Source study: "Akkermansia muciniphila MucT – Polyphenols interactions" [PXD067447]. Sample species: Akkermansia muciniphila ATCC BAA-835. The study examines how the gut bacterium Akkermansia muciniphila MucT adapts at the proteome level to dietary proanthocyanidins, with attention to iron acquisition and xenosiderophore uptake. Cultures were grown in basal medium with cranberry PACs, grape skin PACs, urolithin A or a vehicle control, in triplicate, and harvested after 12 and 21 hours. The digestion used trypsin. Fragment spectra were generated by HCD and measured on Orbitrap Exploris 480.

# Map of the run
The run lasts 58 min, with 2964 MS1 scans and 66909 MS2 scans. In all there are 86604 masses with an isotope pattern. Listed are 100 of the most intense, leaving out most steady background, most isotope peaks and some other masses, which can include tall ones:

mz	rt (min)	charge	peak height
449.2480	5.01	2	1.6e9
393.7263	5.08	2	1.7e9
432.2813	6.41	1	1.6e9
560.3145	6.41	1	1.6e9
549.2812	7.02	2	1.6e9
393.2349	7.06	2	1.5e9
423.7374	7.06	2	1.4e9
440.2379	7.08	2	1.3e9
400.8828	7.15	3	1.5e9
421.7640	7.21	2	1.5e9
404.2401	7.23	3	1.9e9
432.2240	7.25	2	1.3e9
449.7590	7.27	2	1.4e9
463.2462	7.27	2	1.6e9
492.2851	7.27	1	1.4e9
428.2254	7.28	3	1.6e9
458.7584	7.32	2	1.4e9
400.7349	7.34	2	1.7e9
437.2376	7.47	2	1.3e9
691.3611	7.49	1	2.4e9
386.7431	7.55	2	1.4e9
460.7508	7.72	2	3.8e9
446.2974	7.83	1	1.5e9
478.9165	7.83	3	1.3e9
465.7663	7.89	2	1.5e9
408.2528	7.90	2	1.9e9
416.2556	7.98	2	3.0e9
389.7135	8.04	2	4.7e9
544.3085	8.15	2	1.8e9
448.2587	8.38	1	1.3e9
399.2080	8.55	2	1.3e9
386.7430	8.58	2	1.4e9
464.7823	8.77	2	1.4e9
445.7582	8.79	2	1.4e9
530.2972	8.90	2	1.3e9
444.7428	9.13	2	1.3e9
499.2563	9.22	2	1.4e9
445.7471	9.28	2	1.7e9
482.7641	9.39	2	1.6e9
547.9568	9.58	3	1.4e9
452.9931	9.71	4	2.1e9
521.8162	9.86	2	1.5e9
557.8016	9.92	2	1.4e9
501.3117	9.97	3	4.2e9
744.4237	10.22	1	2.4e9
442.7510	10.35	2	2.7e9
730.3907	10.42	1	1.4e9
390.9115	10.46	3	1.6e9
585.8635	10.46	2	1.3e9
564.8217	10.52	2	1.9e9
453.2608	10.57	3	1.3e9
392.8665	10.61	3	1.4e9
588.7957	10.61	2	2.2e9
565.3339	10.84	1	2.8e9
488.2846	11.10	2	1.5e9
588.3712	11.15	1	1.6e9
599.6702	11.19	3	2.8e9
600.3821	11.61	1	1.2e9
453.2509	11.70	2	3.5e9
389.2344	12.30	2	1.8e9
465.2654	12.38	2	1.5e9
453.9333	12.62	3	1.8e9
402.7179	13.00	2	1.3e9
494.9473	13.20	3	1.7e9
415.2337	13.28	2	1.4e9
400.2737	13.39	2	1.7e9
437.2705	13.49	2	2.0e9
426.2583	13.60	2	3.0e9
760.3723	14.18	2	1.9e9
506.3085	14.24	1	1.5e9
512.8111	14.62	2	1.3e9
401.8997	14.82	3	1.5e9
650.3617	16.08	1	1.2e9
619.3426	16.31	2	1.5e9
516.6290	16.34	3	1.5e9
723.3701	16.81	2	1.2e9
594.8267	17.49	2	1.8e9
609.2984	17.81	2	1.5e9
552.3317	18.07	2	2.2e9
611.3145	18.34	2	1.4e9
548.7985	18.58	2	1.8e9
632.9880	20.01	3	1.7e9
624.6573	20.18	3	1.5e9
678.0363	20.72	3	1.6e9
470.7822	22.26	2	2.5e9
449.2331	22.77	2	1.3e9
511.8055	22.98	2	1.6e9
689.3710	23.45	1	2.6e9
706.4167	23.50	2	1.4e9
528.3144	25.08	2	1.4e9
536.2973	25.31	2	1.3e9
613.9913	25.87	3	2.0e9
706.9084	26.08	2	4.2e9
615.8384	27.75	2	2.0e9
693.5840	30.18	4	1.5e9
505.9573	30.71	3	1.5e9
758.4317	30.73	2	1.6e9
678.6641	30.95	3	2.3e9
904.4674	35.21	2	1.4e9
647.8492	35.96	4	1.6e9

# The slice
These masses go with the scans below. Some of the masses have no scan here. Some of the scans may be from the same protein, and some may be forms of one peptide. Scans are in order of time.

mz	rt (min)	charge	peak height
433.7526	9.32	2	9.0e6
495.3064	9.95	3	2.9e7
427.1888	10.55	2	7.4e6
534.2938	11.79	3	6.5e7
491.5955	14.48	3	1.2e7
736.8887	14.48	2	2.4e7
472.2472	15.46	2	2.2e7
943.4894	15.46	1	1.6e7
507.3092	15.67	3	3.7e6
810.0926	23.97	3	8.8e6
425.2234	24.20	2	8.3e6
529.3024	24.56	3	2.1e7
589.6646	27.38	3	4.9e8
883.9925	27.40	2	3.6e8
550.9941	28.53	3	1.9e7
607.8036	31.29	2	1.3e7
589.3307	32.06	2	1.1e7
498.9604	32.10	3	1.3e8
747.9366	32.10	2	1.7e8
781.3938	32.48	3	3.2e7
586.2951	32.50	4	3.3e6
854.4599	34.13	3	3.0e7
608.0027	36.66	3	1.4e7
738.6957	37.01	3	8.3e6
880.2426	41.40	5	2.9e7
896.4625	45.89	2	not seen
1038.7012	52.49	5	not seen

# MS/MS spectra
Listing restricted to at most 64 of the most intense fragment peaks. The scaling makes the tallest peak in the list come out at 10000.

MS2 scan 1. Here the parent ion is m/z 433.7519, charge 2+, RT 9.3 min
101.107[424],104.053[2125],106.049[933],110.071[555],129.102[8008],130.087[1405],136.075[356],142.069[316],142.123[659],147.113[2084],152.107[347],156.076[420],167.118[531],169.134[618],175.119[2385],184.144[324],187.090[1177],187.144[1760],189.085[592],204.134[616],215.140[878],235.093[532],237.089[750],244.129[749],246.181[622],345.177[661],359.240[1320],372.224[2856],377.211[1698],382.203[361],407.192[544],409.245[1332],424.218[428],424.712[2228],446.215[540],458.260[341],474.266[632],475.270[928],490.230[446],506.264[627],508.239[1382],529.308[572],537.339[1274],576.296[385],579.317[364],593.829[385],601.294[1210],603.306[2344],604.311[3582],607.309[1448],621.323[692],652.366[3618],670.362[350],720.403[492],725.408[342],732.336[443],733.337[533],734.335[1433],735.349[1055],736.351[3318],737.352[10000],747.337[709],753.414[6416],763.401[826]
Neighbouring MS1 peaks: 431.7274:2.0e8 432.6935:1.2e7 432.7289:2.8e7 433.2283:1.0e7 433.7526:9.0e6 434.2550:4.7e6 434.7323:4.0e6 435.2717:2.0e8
Candidate sequences: {"LTDKYVK": "firm"}
Labelled peaks: 101.107 = immonium K | 129.102 = y1-H2O+ | 130.087 = y1-NH3+ | 136.075 = immonium Y | 147.113 = y1+ | 187.144 = a2+ | 215.140 = b2+ | 246.181 = y2+ | 345.177 = int TDK | 377.211 = y6++ | 407.192 = int DKY | 409.245 = y3+ | 458.260 = b4+ | 506.264 = int DKYV | 508.239 = int TDKY | 537.339 = y4+ | 621.323 = b5+ | 652.366 = y5+ | 753.414 = y6+

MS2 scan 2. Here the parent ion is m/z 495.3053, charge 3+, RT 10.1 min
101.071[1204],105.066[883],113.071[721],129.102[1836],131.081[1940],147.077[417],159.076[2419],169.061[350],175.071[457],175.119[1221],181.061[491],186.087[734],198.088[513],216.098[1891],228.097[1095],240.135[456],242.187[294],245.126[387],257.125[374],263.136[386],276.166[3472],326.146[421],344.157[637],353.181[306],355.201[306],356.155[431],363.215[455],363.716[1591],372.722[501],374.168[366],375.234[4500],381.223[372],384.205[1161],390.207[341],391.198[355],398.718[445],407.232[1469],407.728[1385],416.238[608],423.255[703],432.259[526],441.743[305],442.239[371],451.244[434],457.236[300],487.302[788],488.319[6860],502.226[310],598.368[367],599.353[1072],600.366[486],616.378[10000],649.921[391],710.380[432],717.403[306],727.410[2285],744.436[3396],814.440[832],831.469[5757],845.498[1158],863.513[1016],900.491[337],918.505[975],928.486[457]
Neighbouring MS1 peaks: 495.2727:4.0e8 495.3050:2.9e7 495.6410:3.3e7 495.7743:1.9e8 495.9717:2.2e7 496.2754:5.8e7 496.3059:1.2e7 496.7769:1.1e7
Candidate sequences: none found
A peptide near this m/z would explain some peaks: ASSQQLVTR, 2+, precursor 495.27. Ions: 159.076 = b2+ | 175.119 = y1+ | 276.166 = y2+ | 374.168 = b4+ | 375.234 = y3+ | 488.319 = y4+ | 502.226 = b5+ | 616.378 = y5+ | 744.436 = y6+ | 831.469 = y7+ | 918.505 = y8+

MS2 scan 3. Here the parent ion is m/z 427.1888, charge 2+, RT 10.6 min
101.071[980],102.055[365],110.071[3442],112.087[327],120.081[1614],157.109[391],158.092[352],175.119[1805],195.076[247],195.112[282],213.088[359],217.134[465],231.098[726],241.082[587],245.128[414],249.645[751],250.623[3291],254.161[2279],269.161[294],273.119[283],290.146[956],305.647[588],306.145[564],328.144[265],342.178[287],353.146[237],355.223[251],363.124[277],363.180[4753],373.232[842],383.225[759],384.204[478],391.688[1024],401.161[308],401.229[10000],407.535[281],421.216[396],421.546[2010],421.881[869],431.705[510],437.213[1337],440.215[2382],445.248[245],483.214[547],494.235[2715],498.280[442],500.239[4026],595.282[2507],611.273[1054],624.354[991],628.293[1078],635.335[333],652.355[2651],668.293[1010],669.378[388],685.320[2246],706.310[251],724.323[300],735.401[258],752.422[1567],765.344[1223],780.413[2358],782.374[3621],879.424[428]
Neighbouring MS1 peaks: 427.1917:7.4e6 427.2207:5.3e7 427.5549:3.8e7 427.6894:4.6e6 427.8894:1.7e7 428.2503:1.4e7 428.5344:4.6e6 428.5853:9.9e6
Candidate sequences: {"EETGFDR": "firm"}
Labelled peaks: 102.055 = a1+ | 112.087 = immonium R-NH3 | 120.081 = immonium F | 157.109 = y1-H2O+ | 158.092 = y1-NH3+ | 175.119 = y1+ | 231.098 = a2+ | 241.082 = b2-H2O+ | 273.119 = y2-NH3+ | 290.146 = y2+ | 437.213 = y3+ | 494.235 = y4+ | 595.282 = y5+ | 706.310 = y6-H2O+ | 724.323 = y6+

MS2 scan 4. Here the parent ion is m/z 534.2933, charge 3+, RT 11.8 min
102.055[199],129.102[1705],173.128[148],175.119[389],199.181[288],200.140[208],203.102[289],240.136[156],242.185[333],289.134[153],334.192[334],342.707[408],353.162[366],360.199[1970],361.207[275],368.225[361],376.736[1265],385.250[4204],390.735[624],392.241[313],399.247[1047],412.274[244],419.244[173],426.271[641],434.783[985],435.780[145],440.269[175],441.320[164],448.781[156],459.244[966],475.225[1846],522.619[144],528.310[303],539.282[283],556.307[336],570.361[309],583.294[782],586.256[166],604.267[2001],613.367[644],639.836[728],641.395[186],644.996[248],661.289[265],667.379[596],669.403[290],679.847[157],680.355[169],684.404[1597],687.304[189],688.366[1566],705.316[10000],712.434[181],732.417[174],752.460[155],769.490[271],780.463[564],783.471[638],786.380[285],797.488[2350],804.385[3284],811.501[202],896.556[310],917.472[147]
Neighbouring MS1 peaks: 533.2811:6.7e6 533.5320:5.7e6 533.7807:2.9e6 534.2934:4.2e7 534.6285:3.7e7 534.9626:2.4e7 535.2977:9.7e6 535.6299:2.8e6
Candidate sequences: {"KLKAENIVTEDGQR": "firm"}
Labelled peaks: 102.055 = immonium E | 175.119 = y1+ | 200.140 = int KA | 242.185 = b2+ | 334.192 = b6-NH3++ | 342.707 = b6++ | 353.162 = y6++ | 360.199 = y3+ | 390.735 = b7-NH3++ | 399.247 = b7++ | 440.269 = b8-NH3++ | 441.320 = b4+ | 448.781 = b8++ | 475.225 = y4+ | 570.361 = b5+ | 586.256 = y5-H2O+ | 604.267 = y5+ | 667.379 = b6-NH3+ | 680.355 = y12++ | 684.404 = b6+ | 687.304 = y6-H2O+ | 705.316 = y6+ | 769.490 = a7+ | 780.463 = b7-NH3+ | 786.380 = y7-H2O+ | 797.488 = b7+ | 804.385 = y7+ | 896.556 = b8+ | 917.472 = y8+

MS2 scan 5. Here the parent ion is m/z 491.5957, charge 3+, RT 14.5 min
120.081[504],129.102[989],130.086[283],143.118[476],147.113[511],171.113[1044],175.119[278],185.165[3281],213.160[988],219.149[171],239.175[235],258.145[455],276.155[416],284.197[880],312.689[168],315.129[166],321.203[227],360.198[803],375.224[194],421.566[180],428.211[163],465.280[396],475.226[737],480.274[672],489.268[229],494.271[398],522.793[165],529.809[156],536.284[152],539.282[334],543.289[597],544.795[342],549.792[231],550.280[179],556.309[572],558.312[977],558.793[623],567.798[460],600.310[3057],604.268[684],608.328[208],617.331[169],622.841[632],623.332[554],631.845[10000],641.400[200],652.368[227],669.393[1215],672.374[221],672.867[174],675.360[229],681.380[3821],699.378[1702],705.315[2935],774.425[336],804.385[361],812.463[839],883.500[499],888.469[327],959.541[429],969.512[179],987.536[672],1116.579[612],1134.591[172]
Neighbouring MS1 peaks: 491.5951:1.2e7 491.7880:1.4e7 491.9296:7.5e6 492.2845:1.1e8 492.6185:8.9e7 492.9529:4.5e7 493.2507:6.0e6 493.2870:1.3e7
Against scan 4, the neutral mass is about 128.09 Da lighter. Shared peaks include that scan's y1+, y3+, y4+, y5+, y6+ and y7+. Moved by the same mass: that scan's b6+ to 556.309 (b5+ here), b7+ to 669.393 (b6+ here).
Candidate sequences: {"LKAENIVTEDGQR": "firm"}
Labelled peaks: 175.119 = y1+ | 360.198 = y3+ | 475.226 = y4+ | 539.282 = b5-NH3+ | 556.309 = b5+ | 604.268 = y5+ | 641.400 = a6+ | 652.368 = b6-NH3+ | 669.393 = b6+ | 705.315 = y6+ | 804.385 = y7+

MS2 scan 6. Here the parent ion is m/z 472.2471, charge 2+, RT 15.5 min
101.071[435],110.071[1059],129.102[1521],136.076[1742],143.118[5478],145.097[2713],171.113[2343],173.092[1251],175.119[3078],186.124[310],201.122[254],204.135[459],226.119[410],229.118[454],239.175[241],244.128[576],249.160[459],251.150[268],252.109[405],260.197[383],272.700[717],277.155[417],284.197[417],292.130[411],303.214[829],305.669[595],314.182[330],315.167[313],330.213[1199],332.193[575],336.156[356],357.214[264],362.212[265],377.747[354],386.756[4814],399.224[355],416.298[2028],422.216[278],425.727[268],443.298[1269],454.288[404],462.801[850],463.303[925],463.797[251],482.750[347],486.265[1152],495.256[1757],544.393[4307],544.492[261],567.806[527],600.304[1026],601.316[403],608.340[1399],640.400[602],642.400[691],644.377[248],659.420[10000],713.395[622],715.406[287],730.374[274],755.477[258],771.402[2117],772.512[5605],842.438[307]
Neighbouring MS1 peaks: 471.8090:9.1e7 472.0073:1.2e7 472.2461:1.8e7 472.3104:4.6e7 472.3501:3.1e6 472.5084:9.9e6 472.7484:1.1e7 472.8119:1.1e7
Candidate sequences: {"TAYLYQGK": "firm"}
Labelled peaks: 101.071 = immonium Q | 129.102 = y1-H2O+ | 136.076 = immonium Y | 145.097 = a2+ | 173.092 = b2+ | 186.124 = y2-H2O+ | 204.135 = y2+ | 314.182 = y3-H2O+ | 315.167 = y3-NH3+ | 332.193 = y3+ | 336.156 = b3+ | 495.256 = y4+ | 608.340 = y5+ | 771.402 = y6+ | 842.438 = y7+
Likely co-fragmented peptide: GLIDKLKR, 2+, precursor 471.81. Ions: 171.113 = b2+ | 175.119 = y1+ | 284.197 = b3+ | 303.214 = y2+ | 399.224 = b4+ | 416.298 = y3+ | 544.393 = y4+ | 640.400 = b6+ | 659.420 = y5+

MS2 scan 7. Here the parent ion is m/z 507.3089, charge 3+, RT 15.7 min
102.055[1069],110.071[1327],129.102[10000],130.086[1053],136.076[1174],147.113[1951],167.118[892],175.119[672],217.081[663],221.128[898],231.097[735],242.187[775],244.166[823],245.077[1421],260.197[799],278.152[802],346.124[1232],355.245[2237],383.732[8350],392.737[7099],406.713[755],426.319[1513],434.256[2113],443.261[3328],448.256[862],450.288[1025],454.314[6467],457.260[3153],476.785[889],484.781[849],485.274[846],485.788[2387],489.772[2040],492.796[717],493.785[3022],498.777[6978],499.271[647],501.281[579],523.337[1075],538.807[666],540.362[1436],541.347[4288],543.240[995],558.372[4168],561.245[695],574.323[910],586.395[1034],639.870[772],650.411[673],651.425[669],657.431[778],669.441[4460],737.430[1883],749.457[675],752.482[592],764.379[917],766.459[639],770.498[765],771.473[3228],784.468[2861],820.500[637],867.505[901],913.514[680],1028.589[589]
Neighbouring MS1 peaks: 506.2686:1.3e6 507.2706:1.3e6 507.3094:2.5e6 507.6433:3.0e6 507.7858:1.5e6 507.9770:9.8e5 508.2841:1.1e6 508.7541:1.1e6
Candidate sequences: {"LKHLHAAYAAAIIK": "good"}
Labelled peaks: 110.071 = immonium H | 129.102 = y1-H2O+ | 130.086 = y1-NH3+ | 136.076 = immonium Y | 147.113 = y1+ | 242.187 = b2+ | 260.197 = y2+ | 538.807 = b10++ | 574.323 = b11++ | 586.395 = y6+ | 639.870 = y12++ | 749.457 = y7+ | 771.473 = b7+ | 820.500 = y8+ | 1028.589 = y10+

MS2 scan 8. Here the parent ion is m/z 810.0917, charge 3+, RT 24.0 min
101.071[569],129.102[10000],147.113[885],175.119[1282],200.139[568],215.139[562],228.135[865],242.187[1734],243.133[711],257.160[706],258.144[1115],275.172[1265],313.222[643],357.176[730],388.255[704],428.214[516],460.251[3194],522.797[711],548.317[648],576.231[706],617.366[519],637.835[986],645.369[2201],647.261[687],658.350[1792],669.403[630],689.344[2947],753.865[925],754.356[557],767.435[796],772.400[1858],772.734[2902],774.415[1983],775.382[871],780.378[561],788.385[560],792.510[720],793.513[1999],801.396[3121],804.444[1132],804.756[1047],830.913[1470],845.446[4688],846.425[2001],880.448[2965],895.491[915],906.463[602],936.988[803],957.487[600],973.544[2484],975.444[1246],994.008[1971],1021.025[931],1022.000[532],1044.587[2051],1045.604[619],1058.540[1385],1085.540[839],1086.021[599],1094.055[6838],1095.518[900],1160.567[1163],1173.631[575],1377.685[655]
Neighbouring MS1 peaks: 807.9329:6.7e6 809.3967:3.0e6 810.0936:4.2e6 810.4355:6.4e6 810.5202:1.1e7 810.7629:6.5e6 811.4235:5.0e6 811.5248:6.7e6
Candidate sequences: {"LKAENIVTEDGQRDLETQIQK": "firm"}
Labelled peaks: 101.071 = immonium Q | 129.102 = y1-H2O+ | 147.113 = y1+ | 242.187 = b2+ | 257.160 = y2-H2O+ | 258.144 = y2-NH3+ | 275.172 = y2+ | 313.222 = b3+ | 357.176 = int ENI | 388.255 = y3+ | 428.214 = int AENI | 617.366 = y5+ | 658.350 = y11++ | 669.403 = b6+ | 772.400 = y20+++ | 772.734 = y20+++ M+1 | 780.378 = y13++ | 830.913 = y14++ | 880.448 = y15++ | 906.463 = b16++ | 936.988 = y16++ | 957.487 = y8-NH3+ | 994.008 = y17++ | 1021.025 = b18++ | 1058.540 = y18++ | 1085.540 = y19-NH3++ | 1094.055 = y19++

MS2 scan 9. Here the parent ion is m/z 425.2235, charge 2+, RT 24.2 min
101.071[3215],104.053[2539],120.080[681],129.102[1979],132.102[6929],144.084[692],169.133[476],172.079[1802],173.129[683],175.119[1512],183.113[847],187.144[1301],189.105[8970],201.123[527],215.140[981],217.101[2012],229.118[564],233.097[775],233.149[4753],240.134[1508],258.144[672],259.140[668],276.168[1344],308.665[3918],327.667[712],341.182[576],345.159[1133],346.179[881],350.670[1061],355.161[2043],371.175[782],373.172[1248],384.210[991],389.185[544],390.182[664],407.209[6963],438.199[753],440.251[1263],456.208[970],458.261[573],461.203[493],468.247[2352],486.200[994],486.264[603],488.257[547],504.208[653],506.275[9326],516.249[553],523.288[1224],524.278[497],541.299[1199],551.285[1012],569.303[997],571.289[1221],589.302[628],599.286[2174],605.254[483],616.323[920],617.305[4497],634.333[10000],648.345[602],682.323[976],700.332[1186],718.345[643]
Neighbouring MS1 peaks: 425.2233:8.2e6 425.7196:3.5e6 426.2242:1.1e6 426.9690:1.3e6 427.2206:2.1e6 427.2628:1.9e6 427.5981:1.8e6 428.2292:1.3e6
Candidate sequences: {"EKDIMTI": "firm"}
Labelled peaks: 104.053 = immonium M | 132.102 = y1+ | 215.140 = y2-H2O+ | 233.149 = y2+ | 240.134 = b2-H2O+ | 258.144 = b2+ | 346.179 = y3-H2O+ | 350.670 = b6-H2O++ | 355.161 = b3-H2O+ | 373.172 = b3+ | 461.203 = int DIMT | 468.247 = b4-H2O+ | 488.257 = int KDIM | 599.286 = b5-H2O+ | 700.332 = b6-H2O+ | 718.345 = b6+

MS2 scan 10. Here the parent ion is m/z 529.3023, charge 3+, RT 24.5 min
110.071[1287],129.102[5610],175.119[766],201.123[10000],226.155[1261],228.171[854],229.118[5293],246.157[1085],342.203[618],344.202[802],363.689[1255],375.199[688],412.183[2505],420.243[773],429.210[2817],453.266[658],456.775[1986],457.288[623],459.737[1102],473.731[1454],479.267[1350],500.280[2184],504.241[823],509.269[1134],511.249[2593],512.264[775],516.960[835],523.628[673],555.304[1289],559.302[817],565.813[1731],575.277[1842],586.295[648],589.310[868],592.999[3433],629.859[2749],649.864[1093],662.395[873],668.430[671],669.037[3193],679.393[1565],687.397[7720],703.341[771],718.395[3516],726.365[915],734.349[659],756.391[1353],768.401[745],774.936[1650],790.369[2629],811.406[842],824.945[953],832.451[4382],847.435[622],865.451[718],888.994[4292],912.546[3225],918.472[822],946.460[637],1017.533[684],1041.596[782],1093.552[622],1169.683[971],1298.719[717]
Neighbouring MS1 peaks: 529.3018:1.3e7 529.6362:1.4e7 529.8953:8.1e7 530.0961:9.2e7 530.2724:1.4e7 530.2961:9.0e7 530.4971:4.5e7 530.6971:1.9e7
Candidate sequences: {"DLVKLVKSQAEEAR": "firm"}
Labelled peaks: 175.119 = y1+ | 201.123 = a2+ | 229.118 = b2+ | 246.157 = y2+ | 375.199 = y3+ | 420.243 = y11+++ | 453.266 = y12+++ | 459.737 = y8++ | 504.241 = y4+ | 509.269 = y9++ | 523.628 = prec-NH3+++ | 565.813 = y10++ | 575.277 = y5+ | 629.859 = y11++ | 668.430 = b6+ | 679.393 = y12++ | 703.341 = y6+ | 790.369 = y7+ | 918.472 = y8+ | 1017.533 = y9+
Likely co-fragmented peptide: KGENVIDILDLHEKEPKPVRGMK, 5+, precursor 529.90. Ions: 429.210 = b4+ | 687.397 = y6+ | 756.391 = b7+ | 912.546 = y8+ | 1169.683 = y10+ | 1298.719 = y11+

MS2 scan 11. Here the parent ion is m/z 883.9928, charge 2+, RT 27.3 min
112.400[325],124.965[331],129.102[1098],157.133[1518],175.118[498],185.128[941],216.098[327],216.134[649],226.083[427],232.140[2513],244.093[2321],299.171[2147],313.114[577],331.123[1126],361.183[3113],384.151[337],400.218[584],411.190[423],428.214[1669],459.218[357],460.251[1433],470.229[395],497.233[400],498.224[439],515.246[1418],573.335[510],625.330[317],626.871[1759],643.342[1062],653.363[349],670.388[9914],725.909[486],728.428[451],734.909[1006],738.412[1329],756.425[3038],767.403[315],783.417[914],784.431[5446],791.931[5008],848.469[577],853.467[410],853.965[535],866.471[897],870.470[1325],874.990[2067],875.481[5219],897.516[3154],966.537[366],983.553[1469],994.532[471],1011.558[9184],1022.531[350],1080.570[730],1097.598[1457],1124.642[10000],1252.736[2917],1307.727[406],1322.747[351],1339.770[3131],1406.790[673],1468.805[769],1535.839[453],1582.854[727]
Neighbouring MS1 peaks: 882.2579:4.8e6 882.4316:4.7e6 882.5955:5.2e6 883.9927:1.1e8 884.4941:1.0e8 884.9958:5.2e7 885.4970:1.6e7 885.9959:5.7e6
Candidate sequences: {"AINESKLNLNPLVEGR": "firm"}
Labelled peaks: 157.133 = a2+ | 175.118 = y1+ | 185.128 = b2+ | 216.098 = int NE-CO | 216.134 = int SK | 226.083 = int NE-H2O | 232.140 = y2+ | 244.093 = int NE | 299.171 = b3+ | 313.114 = int NES-H2O | 331.123 = int NES | 361.183 = y3+ | 400.218 = a4+ | 411.190 = b4-NH3+ | 428.214 = b4+ | 459.218 = int NESK | 460.251 = y4+ | 497.233 = b5-H2O+ | 498.224 = b5-NH3+ | 515.246 = b5+ | 573.335 = y5+ | 625.330 = b6-H2O+ | 626.871 = y11++ | 643.342 = b6+ | 653.363 = y6-NH3+ | 670.388 = y6+ | 725.909 = y13-H2O++ | 728.428 = a7+ | 734.909 = y13++ | 738.412 = b7-H2O+ | 756.425 = b7+ | 767.403 = y7-NH3+ | 783.417 = y14-NH3++ | 784.431 = y7+ | 791.931 = y14++ | 848.469 = y15++ | 870.470 = b8+ | 874.990 = prec-H2O++ | 875.481 = prec-NH3++ | 897.516 = y8+ | 983.553 = b9+ | 994.532 = y9-NH3+ | 1011.558 = y9+ | 1080.570 = b10-NH3+ | 1097.598 = b10+ | 1124.642 = y10+ | 1252.736 = y11+ | 1307.727 = b12+ | 1322.747 = y12-NH3+ | 1339.770 = y12+ | 1406.790 = b13+ | 1468.805 = y13+ | 1535.839 = b14+ | 1582.854 = y14+

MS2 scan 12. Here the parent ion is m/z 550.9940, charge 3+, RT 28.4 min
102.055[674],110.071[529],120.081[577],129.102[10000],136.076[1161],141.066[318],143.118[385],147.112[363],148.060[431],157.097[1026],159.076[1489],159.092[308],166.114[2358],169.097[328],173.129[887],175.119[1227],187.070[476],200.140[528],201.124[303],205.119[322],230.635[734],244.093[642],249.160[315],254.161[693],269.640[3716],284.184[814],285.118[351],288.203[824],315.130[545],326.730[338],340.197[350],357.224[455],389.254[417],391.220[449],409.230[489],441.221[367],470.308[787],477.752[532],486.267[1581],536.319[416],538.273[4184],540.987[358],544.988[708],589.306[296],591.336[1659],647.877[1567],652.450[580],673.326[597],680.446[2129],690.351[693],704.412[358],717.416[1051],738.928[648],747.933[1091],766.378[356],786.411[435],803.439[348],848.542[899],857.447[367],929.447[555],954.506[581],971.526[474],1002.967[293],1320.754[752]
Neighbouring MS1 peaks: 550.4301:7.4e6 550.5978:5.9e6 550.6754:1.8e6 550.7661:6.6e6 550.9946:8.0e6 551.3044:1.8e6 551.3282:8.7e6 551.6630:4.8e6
Candidate sequences: {"SIRLPIPALTEERR": "firm"}
Labelled peaks: 102.055 = immonium E | 166.114 = y2++ | 173.129 = a2+ | 175.119 = y1+ | 201.124 = b2+ | 230.635 = y3++ | 284.184 = b5++ | 340.197 = b3-NH3+ | 357.224 = b3+ | 389.254 = b7++ | 470.308 = b4+ | 477.752 = y8-NH3++ | 486.267 = y8++ | 544.988 = prec-H2O+++ | 589.306 = y4+ | 591.336 = y10++ | 647.877 = y11++ | 652.450 = a6+ | 673.326 = y5-NH3+ | 680.446 = b6+ | 690.351 = y5+ | 717.416 = y12-NH3++ | 738.928 = b13++ | 786.411 = y6-NH3+ | 803.439 = y6+ | 848.542 = b8+ | 857.447 = y7-NH3+ | 954.506 = y8-NH3+ | 971.526 = y8+ | 1320.754 = b12+

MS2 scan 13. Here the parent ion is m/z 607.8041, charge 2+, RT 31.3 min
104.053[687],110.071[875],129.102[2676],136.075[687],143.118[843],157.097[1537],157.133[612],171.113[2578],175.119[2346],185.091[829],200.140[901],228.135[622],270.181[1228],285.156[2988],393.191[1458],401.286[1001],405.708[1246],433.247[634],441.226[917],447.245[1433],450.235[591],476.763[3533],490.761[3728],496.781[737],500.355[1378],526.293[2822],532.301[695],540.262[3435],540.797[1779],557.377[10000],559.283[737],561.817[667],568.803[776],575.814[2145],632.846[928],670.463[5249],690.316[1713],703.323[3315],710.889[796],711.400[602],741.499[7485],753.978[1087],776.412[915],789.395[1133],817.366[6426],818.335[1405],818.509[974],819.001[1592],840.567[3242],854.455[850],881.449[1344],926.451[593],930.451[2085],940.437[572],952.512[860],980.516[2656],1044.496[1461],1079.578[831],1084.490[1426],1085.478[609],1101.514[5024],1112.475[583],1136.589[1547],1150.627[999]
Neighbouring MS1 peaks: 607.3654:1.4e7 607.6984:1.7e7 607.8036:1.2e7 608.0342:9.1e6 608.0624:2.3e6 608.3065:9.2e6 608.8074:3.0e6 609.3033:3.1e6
Candidate sequences: {"IGNLNYFSMR": "firm"}
Labelled peaks: 104.053 = immonium M | 136.075 = immonium Y | 143.118 = a2+ | 171.113 = b2+ | 175.119 = y1+ | 285.156 = b3+ | 393.191 = y3+ | 540.262 = y4+ | 703.323 = y5+ | 817.366 = y6+ | 930.451 = y7+ | 1044.496 = y8+ | 1084.490 = y9-NH3+ | 1101.514 = y9+
Likely co-fragmented peptide: SPEKRPDAVVALGVILR, 3+, precursor 607.36. Ions: 185.091 = b2+ | 401.286 = y3+ | 500.355 = y4+ | 557.377 = y5+ | 670.463 = y6+ | 741.499 = y7+ | 840.567 = y8+ | 881.449 = b8+ | 980.516 = b9+ | 1079.578 = b10+ | 1150.627 = b11+

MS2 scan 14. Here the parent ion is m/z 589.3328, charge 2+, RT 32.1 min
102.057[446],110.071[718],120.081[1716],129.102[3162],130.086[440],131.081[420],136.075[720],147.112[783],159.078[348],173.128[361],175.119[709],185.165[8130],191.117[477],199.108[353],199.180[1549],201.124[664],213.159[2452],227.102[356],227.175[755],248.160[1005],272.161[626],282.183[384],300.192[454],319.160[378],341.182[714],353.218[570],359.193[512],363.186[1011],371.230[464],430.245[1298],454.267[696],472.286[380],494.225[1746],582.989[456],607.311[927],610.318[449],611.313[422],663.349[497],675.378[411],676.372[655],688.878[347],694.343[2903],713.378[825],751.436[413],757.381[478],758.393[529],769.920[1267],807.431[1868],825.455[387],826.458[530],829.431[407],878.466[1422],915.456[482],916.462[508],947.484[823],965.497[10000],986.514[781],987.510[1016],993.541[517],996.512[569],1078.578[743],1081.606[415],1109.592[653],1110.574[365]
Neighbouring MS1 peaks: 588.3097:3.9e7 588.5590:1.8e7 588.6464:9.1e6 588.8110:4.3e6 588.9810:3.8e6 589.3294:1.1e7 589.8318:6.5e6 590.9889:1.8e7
Candidate sequences: {"VISALSIMDTK": "good"}
Labelled peaks: 129.102 = y1-H2O+ | 130.086 = y1-NH3+ | 131.081 = int SA-CO | 147.112 = y1+ | 159.078 = int SA | 173.128 = int IS-CO | 185.165 = a2+ | 201.124 = int IS | 213.159 = b2+ | 248.160 = y2+ | 272.161 = int ISA | 282.183 = b3-H2O+ | 300.192 = b3+ | 353.218 = b4-H2O+ | 359.193 = int SALS | 363.186 = y3+ | 371.230 = b4+ | 494.225 = y4+ | 607.311 = y5+ | 694.343 = y6+ | 807.431 = y7+ | 878.466 = y8+ | 947.484 = y9-H2O+ | 965.497 = y9+ | 1078.578 = y10+

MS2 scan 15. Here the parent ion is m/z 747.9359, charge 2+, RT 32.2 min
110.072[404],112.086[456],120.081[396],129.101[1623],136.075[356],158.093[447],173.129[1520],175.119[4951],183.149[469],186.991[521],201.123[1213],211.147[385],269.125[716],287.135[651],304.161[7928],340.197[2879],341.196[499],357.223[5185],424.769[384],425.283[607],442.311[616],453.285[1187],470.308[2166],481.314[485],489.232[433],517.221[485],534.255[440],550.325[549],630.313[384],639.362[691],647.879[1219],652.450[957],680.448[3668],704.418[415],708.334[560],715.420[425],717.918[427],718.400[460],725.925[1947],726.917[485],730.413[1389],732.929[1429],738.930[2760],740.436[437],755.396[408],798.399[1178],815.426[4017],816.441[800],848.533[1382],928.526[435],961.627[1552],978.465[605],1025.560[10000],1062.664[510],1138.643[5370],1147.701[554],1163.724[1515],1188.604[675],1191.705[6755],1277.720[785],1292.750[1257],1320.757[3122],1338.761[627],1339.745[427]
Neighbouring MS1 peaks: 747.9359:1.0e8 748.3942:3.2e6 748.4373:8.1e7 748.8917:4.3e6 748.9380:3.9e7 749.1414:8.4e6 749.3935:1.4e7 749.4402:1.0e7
Against scan 12, this peptide measures about 156.10 Da lighter. Recurring here: scan 12's b2+, b3+, b4+, b6+, b8+, b12+ and y1+. Shifted by that mass: that scan's y5+ to 534.255 (y4+ here), y8+ to 815.426 (y7+ here).
Candidate sequences: {"SIRLPIPALTEER": "firm"}
Labelled peaks: 112.086 = immonium R-NH3 | 158.093 = y1-NH3+ | 173.129 = a2+ | 175.119 = y1+ | 201.123 = b2+ | 287.135 = y2-NH3+ | 304.161 = y2+ | 340.197 = b3-NH3+ | 357.223 = b3+ | 424.769 = b8++ | 442.311 = a4+ | 453.285 = b4-NH3+ | 470.308 = b4+ | 481.314 = b9++ | 517.221 = y4-NH3+ | 534.255 = y4+ | 630.313 = y5-NH3+ | 639.362 = y11-NH3++ | 647.879 = y11++ | 652.450 = a6+ | 680.448 = b6+ | 704.418 = y12++ | 738.930 = prec-H2O++ | 798.399 = y7-NH3+ | 815.426 = y7+ | 848.533 = b8+ | 961.627 = b9+ | 1025.560 = y9+ | 1062.664 = b10+ | 1138.643 = y10+ | 1191.705 = b11+ | 1277.720 = y11-NH3+ | 1292.750 = a12+ | 1320.757 = b12+

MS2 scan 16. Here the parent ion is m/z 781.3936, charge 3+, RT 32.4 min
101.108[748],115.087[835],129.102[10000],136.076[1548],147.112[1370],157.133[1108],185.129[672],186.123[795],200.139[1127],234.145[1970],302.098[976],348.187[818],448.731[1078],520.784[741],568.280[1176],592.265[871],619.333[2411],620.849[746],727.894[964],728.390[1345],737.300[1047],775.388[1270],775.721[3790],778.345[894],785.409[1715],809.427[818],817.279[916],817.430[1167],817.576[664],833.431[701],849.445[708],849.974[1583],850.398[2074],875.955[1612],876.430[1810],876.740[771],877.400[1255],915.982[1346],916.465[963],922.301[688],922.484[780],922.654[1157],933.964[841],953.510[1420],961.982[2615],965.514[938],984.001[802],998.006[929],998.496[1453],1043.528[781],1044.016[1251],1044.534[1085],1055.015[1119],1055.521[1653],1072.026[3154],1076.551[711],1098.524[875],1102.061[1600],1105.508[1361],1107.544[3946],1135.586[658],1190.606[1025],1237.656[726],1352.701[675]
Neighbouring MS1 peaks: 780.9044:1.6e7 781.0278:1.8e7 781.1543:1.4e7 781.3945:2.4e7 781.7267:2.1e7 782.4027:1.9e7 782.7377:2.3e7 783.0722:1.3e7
Candidate sequences: {"KAGYGDGEVLDLIDRTAGYNSK": "firm"}
Labelled peaks: 101.108 = a1+ | 129.102 = y1-H2O+ | 136.076 = immonium Y | 147.112 = y1+ | 200.139 = b2+ | 234.145 = y2+ | 302.098 = int DGE | 348.187 = y3+ | 448.731 = y8++ | 568.280 = y5+ | 592.265 = b6+ | 619.333 = y11++ | 775.388 = prec-H2O+++ | 775.721 = prec-NH3+++ | 778.345 = b8+ | 875.955 = y16++ | 877.400 = b9+ | 916.465 = b18++ | 961.982 = y18++ | 998.006 = b19++ | 1043.528 = y19++ | 1055.015 = b20++ | 1055.521 = b20++ M+1 | 1072.026 = y20++ | 1098.524 = b21++ | 1105.508 = b11+ | 1107.544 = y21++ | 1237.656 = y11+ | 1352.701 = y12+

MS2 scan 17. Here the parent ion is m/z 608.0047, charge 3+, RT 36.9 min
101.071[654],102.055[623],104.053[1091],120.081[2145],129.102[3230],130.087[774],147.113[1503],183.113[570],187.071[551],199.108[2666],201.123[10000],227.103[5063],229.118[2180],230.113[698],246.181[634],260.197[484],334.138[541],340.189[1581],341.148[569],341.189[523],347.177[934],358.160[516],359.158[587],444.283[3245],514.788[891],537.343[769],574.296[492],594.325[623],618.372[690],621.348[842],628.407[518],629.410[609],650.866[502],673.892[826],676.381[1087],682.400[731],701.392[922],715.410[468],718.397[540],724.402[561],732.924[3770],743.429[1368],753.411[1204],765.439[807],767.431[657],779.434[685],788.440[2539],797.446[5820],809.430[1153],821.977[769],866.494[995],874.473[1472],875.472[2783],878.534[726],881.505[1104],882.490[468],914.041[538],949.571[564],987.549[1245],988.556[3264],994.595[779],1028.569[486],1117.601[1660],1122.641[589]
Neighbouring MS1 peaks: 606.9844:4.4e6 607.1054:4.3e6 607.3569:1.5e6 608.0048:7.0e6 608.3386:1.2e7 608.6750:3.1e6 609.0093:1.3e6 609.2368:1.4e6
Compared with scan 1, the neutral mass is about 955.50 Da heavier. Recurring here: scan 1's y1+, y2+, y4+ and y6+.
Candidate sequences: {"DLETQIQKLTDKYVK": "firm"}
Labelled peaks: 101.071 = immonium Q | 102.055 = immonium E | 129.102 = y1-H2O+ | 130.087 = y1-NH3+ | 147.113 = y1+ | 201.123 = a2+ | 229.118 = b2+ | 246.181 = y2+ | 341.148 = int ETQ-H2O | 358.160 = b3+ | 359.158 = int ETQ | 537.343 = y4+ | 618.372 = y10++ | 673.892 = y11-NH3++ | 682.400 = y11++ | 732.924 = y12++ | 753.411 = y6+ | 788.440 = y13-H2O++ | 797.446 = y13++ | 866.494 = y7+ | 994.595 = y8+ | 1122.641 = y9+

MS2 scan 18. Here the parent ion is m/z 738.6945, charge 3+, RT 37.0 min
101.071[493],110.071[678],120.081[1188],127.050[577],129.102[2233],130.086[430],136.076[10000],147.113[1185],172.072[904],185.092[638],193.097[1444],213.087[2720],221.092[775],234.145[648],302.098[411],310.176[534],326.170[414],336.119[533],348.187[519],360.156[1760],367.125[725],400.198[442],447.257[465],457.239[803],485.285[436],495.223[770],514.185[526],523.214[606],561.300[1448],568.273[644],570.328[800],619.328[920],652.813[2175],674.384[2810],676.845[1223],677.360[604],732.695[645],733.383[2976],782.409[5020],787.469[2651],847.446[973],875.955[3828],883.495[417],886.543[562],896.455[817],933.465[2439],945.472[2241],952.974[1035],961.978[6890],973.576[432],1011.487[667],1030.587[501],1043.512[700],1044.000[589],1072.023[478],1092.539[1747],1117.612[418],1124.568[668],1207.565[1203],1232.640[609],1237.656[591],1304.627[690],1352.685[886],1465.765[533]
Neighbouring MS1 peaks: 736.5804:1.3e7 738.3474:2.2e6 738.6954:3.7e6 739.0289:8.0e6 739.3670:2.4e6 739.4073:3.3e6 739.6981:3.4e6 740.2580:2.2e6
Compared with scan 16, the neutral mass is about 128.10 Da lighter. Shared peaks include that scan's y5+, y11+, y11++, y12+, y16++, y18++, y19++ and y20++.
Candidate sequences: {"AGYGDGEVLDLIDRTAGYNSK": "firm"}
Labelled peaks: 101.071 = a2+ | 129.102 = y1-H2O+ | 130.086 = y1-NH3+ | 136.076 = immonium Y | 147.113 = y1+ | 193.097 = int GY-CO | 221.092 = int GY | 234.145 = y2+ | 302.098 = int DGE | 336.119 = int YGD | 348.187 = y3+ | 568.273 = y5+ | 619.328 = y11++ | 676.845 = y12++ | 732.695 = prec-H2O+++ | 733.383 = y13++ | 847.446 = y15++ | 875.955 = y16++ | 896.455 = y8+ | 933.465 = y17++ | 952.974 = y18-H2O++ | 961.978 = y18++ | 1011.487 = y9+ | 1043.512 = y19++ | 1072.023 = y20++ | 1124.568 = y10+ | 1237.656 = y11+ | 1352.685 = y12+ | 1465.765 = y13+
Likely co-fragmented peptide: IKGWPLMGVDSGSVILNGSGVK, 3+, precursor 738.74. Ions: 447.257 = y5+ | 485.285 = b4+ | 561.300 = y6+ | 674.384 = y7+ | 787.469 = y8+ | 1030.587 = y11+

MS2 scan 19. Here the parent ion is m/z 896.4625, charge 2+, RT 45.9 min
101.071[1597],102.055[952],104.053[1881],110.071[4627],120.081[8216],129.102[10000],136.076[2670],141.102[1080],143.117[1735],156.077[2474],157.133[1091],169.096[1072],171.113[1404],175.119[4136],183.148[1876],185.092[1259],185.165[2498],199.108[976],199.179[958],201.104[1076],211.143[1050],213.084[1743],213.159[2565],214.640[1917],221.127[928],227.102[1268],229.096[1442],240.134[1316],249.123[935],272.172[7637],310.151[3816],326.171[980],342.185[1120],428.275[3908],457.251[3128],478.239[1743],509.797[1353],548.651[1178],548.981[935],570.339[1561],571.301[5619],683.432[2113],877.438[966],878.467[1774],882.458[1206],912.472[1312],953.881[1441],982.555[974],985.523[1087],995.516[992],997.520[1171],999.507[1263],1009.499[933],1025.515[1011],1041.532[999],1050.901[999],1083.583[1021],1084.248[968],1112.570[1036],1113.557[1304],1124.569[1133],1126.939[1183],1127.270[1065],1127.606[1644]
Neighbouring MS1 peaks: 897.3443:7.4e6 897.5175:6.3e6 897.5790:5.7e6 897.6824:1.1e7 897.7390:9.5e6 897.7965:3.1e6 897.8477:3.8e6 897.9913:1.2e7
Candidate sequences: no peptide assigned

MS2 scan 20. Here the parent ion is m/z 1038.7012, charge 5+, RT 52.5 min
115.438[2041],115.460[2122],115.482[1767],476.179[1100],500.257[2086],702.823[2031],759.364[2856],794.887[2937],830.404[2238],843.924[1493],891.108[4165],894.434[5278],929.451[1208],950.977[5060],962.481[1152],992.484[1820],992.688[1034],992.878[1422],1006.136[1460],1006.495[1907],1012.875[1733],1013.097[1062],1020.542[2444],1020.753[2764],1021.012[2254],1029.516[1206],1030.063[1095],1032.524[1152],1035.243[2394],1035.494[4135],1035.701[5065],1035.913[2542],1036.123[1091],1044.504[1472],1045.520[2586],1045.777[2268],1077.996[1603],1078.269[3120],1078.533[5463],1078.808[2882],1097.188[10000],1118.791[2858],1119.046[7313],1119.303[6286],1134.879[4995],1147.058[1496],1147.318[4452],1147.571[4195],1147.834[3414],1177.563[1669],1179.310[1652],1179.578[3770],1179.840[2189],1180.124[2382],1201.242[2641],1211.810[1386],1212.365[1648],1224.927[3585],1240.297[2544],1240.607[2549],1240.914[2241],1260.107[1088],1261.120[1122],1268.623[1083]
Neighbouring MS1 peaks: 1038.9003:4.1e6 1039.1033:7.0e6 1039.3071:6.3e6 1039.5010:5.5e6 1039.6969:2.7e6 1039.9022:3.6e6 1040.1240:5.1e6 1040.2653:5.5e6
Candidate sequences: unidentified

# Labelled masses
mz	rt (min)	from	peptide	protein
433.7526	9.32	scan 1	LTDKYVK	frr
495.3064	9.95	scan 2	not assigned	-
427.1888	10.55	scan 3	EETGFDR	Uncharacterized protein (B2URL4)
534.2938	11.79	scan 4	KLKAENIVTEDGQR	frr
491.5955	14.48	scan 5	LKAENIVTEDGQR	frr
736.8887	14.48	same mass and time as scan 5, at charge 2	LKAENIVTEDGQR	frr
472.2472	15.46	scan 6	TAYLYQGK	Uncharacterized protein (B2URL4)
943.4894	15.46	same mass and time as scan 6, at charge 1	TAYLYQGK	Uncharacterized protein (B2URL4)
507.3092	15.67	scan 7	LKHLHAAYAAAIIK	Uncharacterized protein (B2URL4)
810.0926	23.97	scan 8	LKAENIVTEDGQRDLETQIQK	frr
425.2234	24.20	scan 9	EKDIMTI	frr
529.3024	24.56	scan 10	DLVKLVKSQAEEAR	frr
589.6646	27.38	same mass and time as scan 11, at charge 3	AINESKLNLNPLVEGR	frr
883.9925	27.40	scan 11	AINESKLNLNPLVEGR	frr
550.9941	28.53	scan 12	SIRLPIPALTEERR	frr
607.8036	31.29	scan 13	IGNLNYFSMR	Uncharacterized protein (B2URL4)
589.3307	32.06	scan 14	VISALSIMDTK	Uncharacterized protein (B2URL4)
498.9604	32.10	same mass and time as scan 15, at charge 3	SIRLPIPALTEER	frr
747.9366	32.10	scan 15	SIRLPIPALTEER	frr
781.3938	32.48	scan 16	KAGYGDGEVLDLIDRTAGYNSK	Uncharacterized protein (B2URL4)
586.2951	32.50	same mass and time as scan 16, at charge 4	KAGYGDGEVLDLIDRTAGYNSK	Uncharacterized protein (B2URL4)
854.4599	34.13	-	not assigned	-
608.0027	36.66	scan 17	DLETQIQKLTDKYVK	frr
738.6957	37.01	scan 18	AGYGDGEVLDLIDRTAGYNSK	Uncharacterized protein (B2URL4)
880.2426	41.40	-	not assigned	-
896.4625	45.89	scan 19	not assigned	-
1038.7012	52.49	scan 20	not assigned	-

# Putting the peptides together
- Scans 1, 4, 5, 8, 9, 10, 11, 12, 15 and 17: 10 peptides of Ribosome-recycling factor (frr, B2UKL9). These scans cover residues 84-113, 115-128, 144-172 and 182-188 of its 188 residues.
- Scans 3, 6, 7, 13, 14, 16 and 18: 7 peptides of Uncharacterized protein (Amuc_1274, B2URL4). These scans cover residues 22-28, 129-139, 152-165, 212-221 and 258-287 of its 303 residues.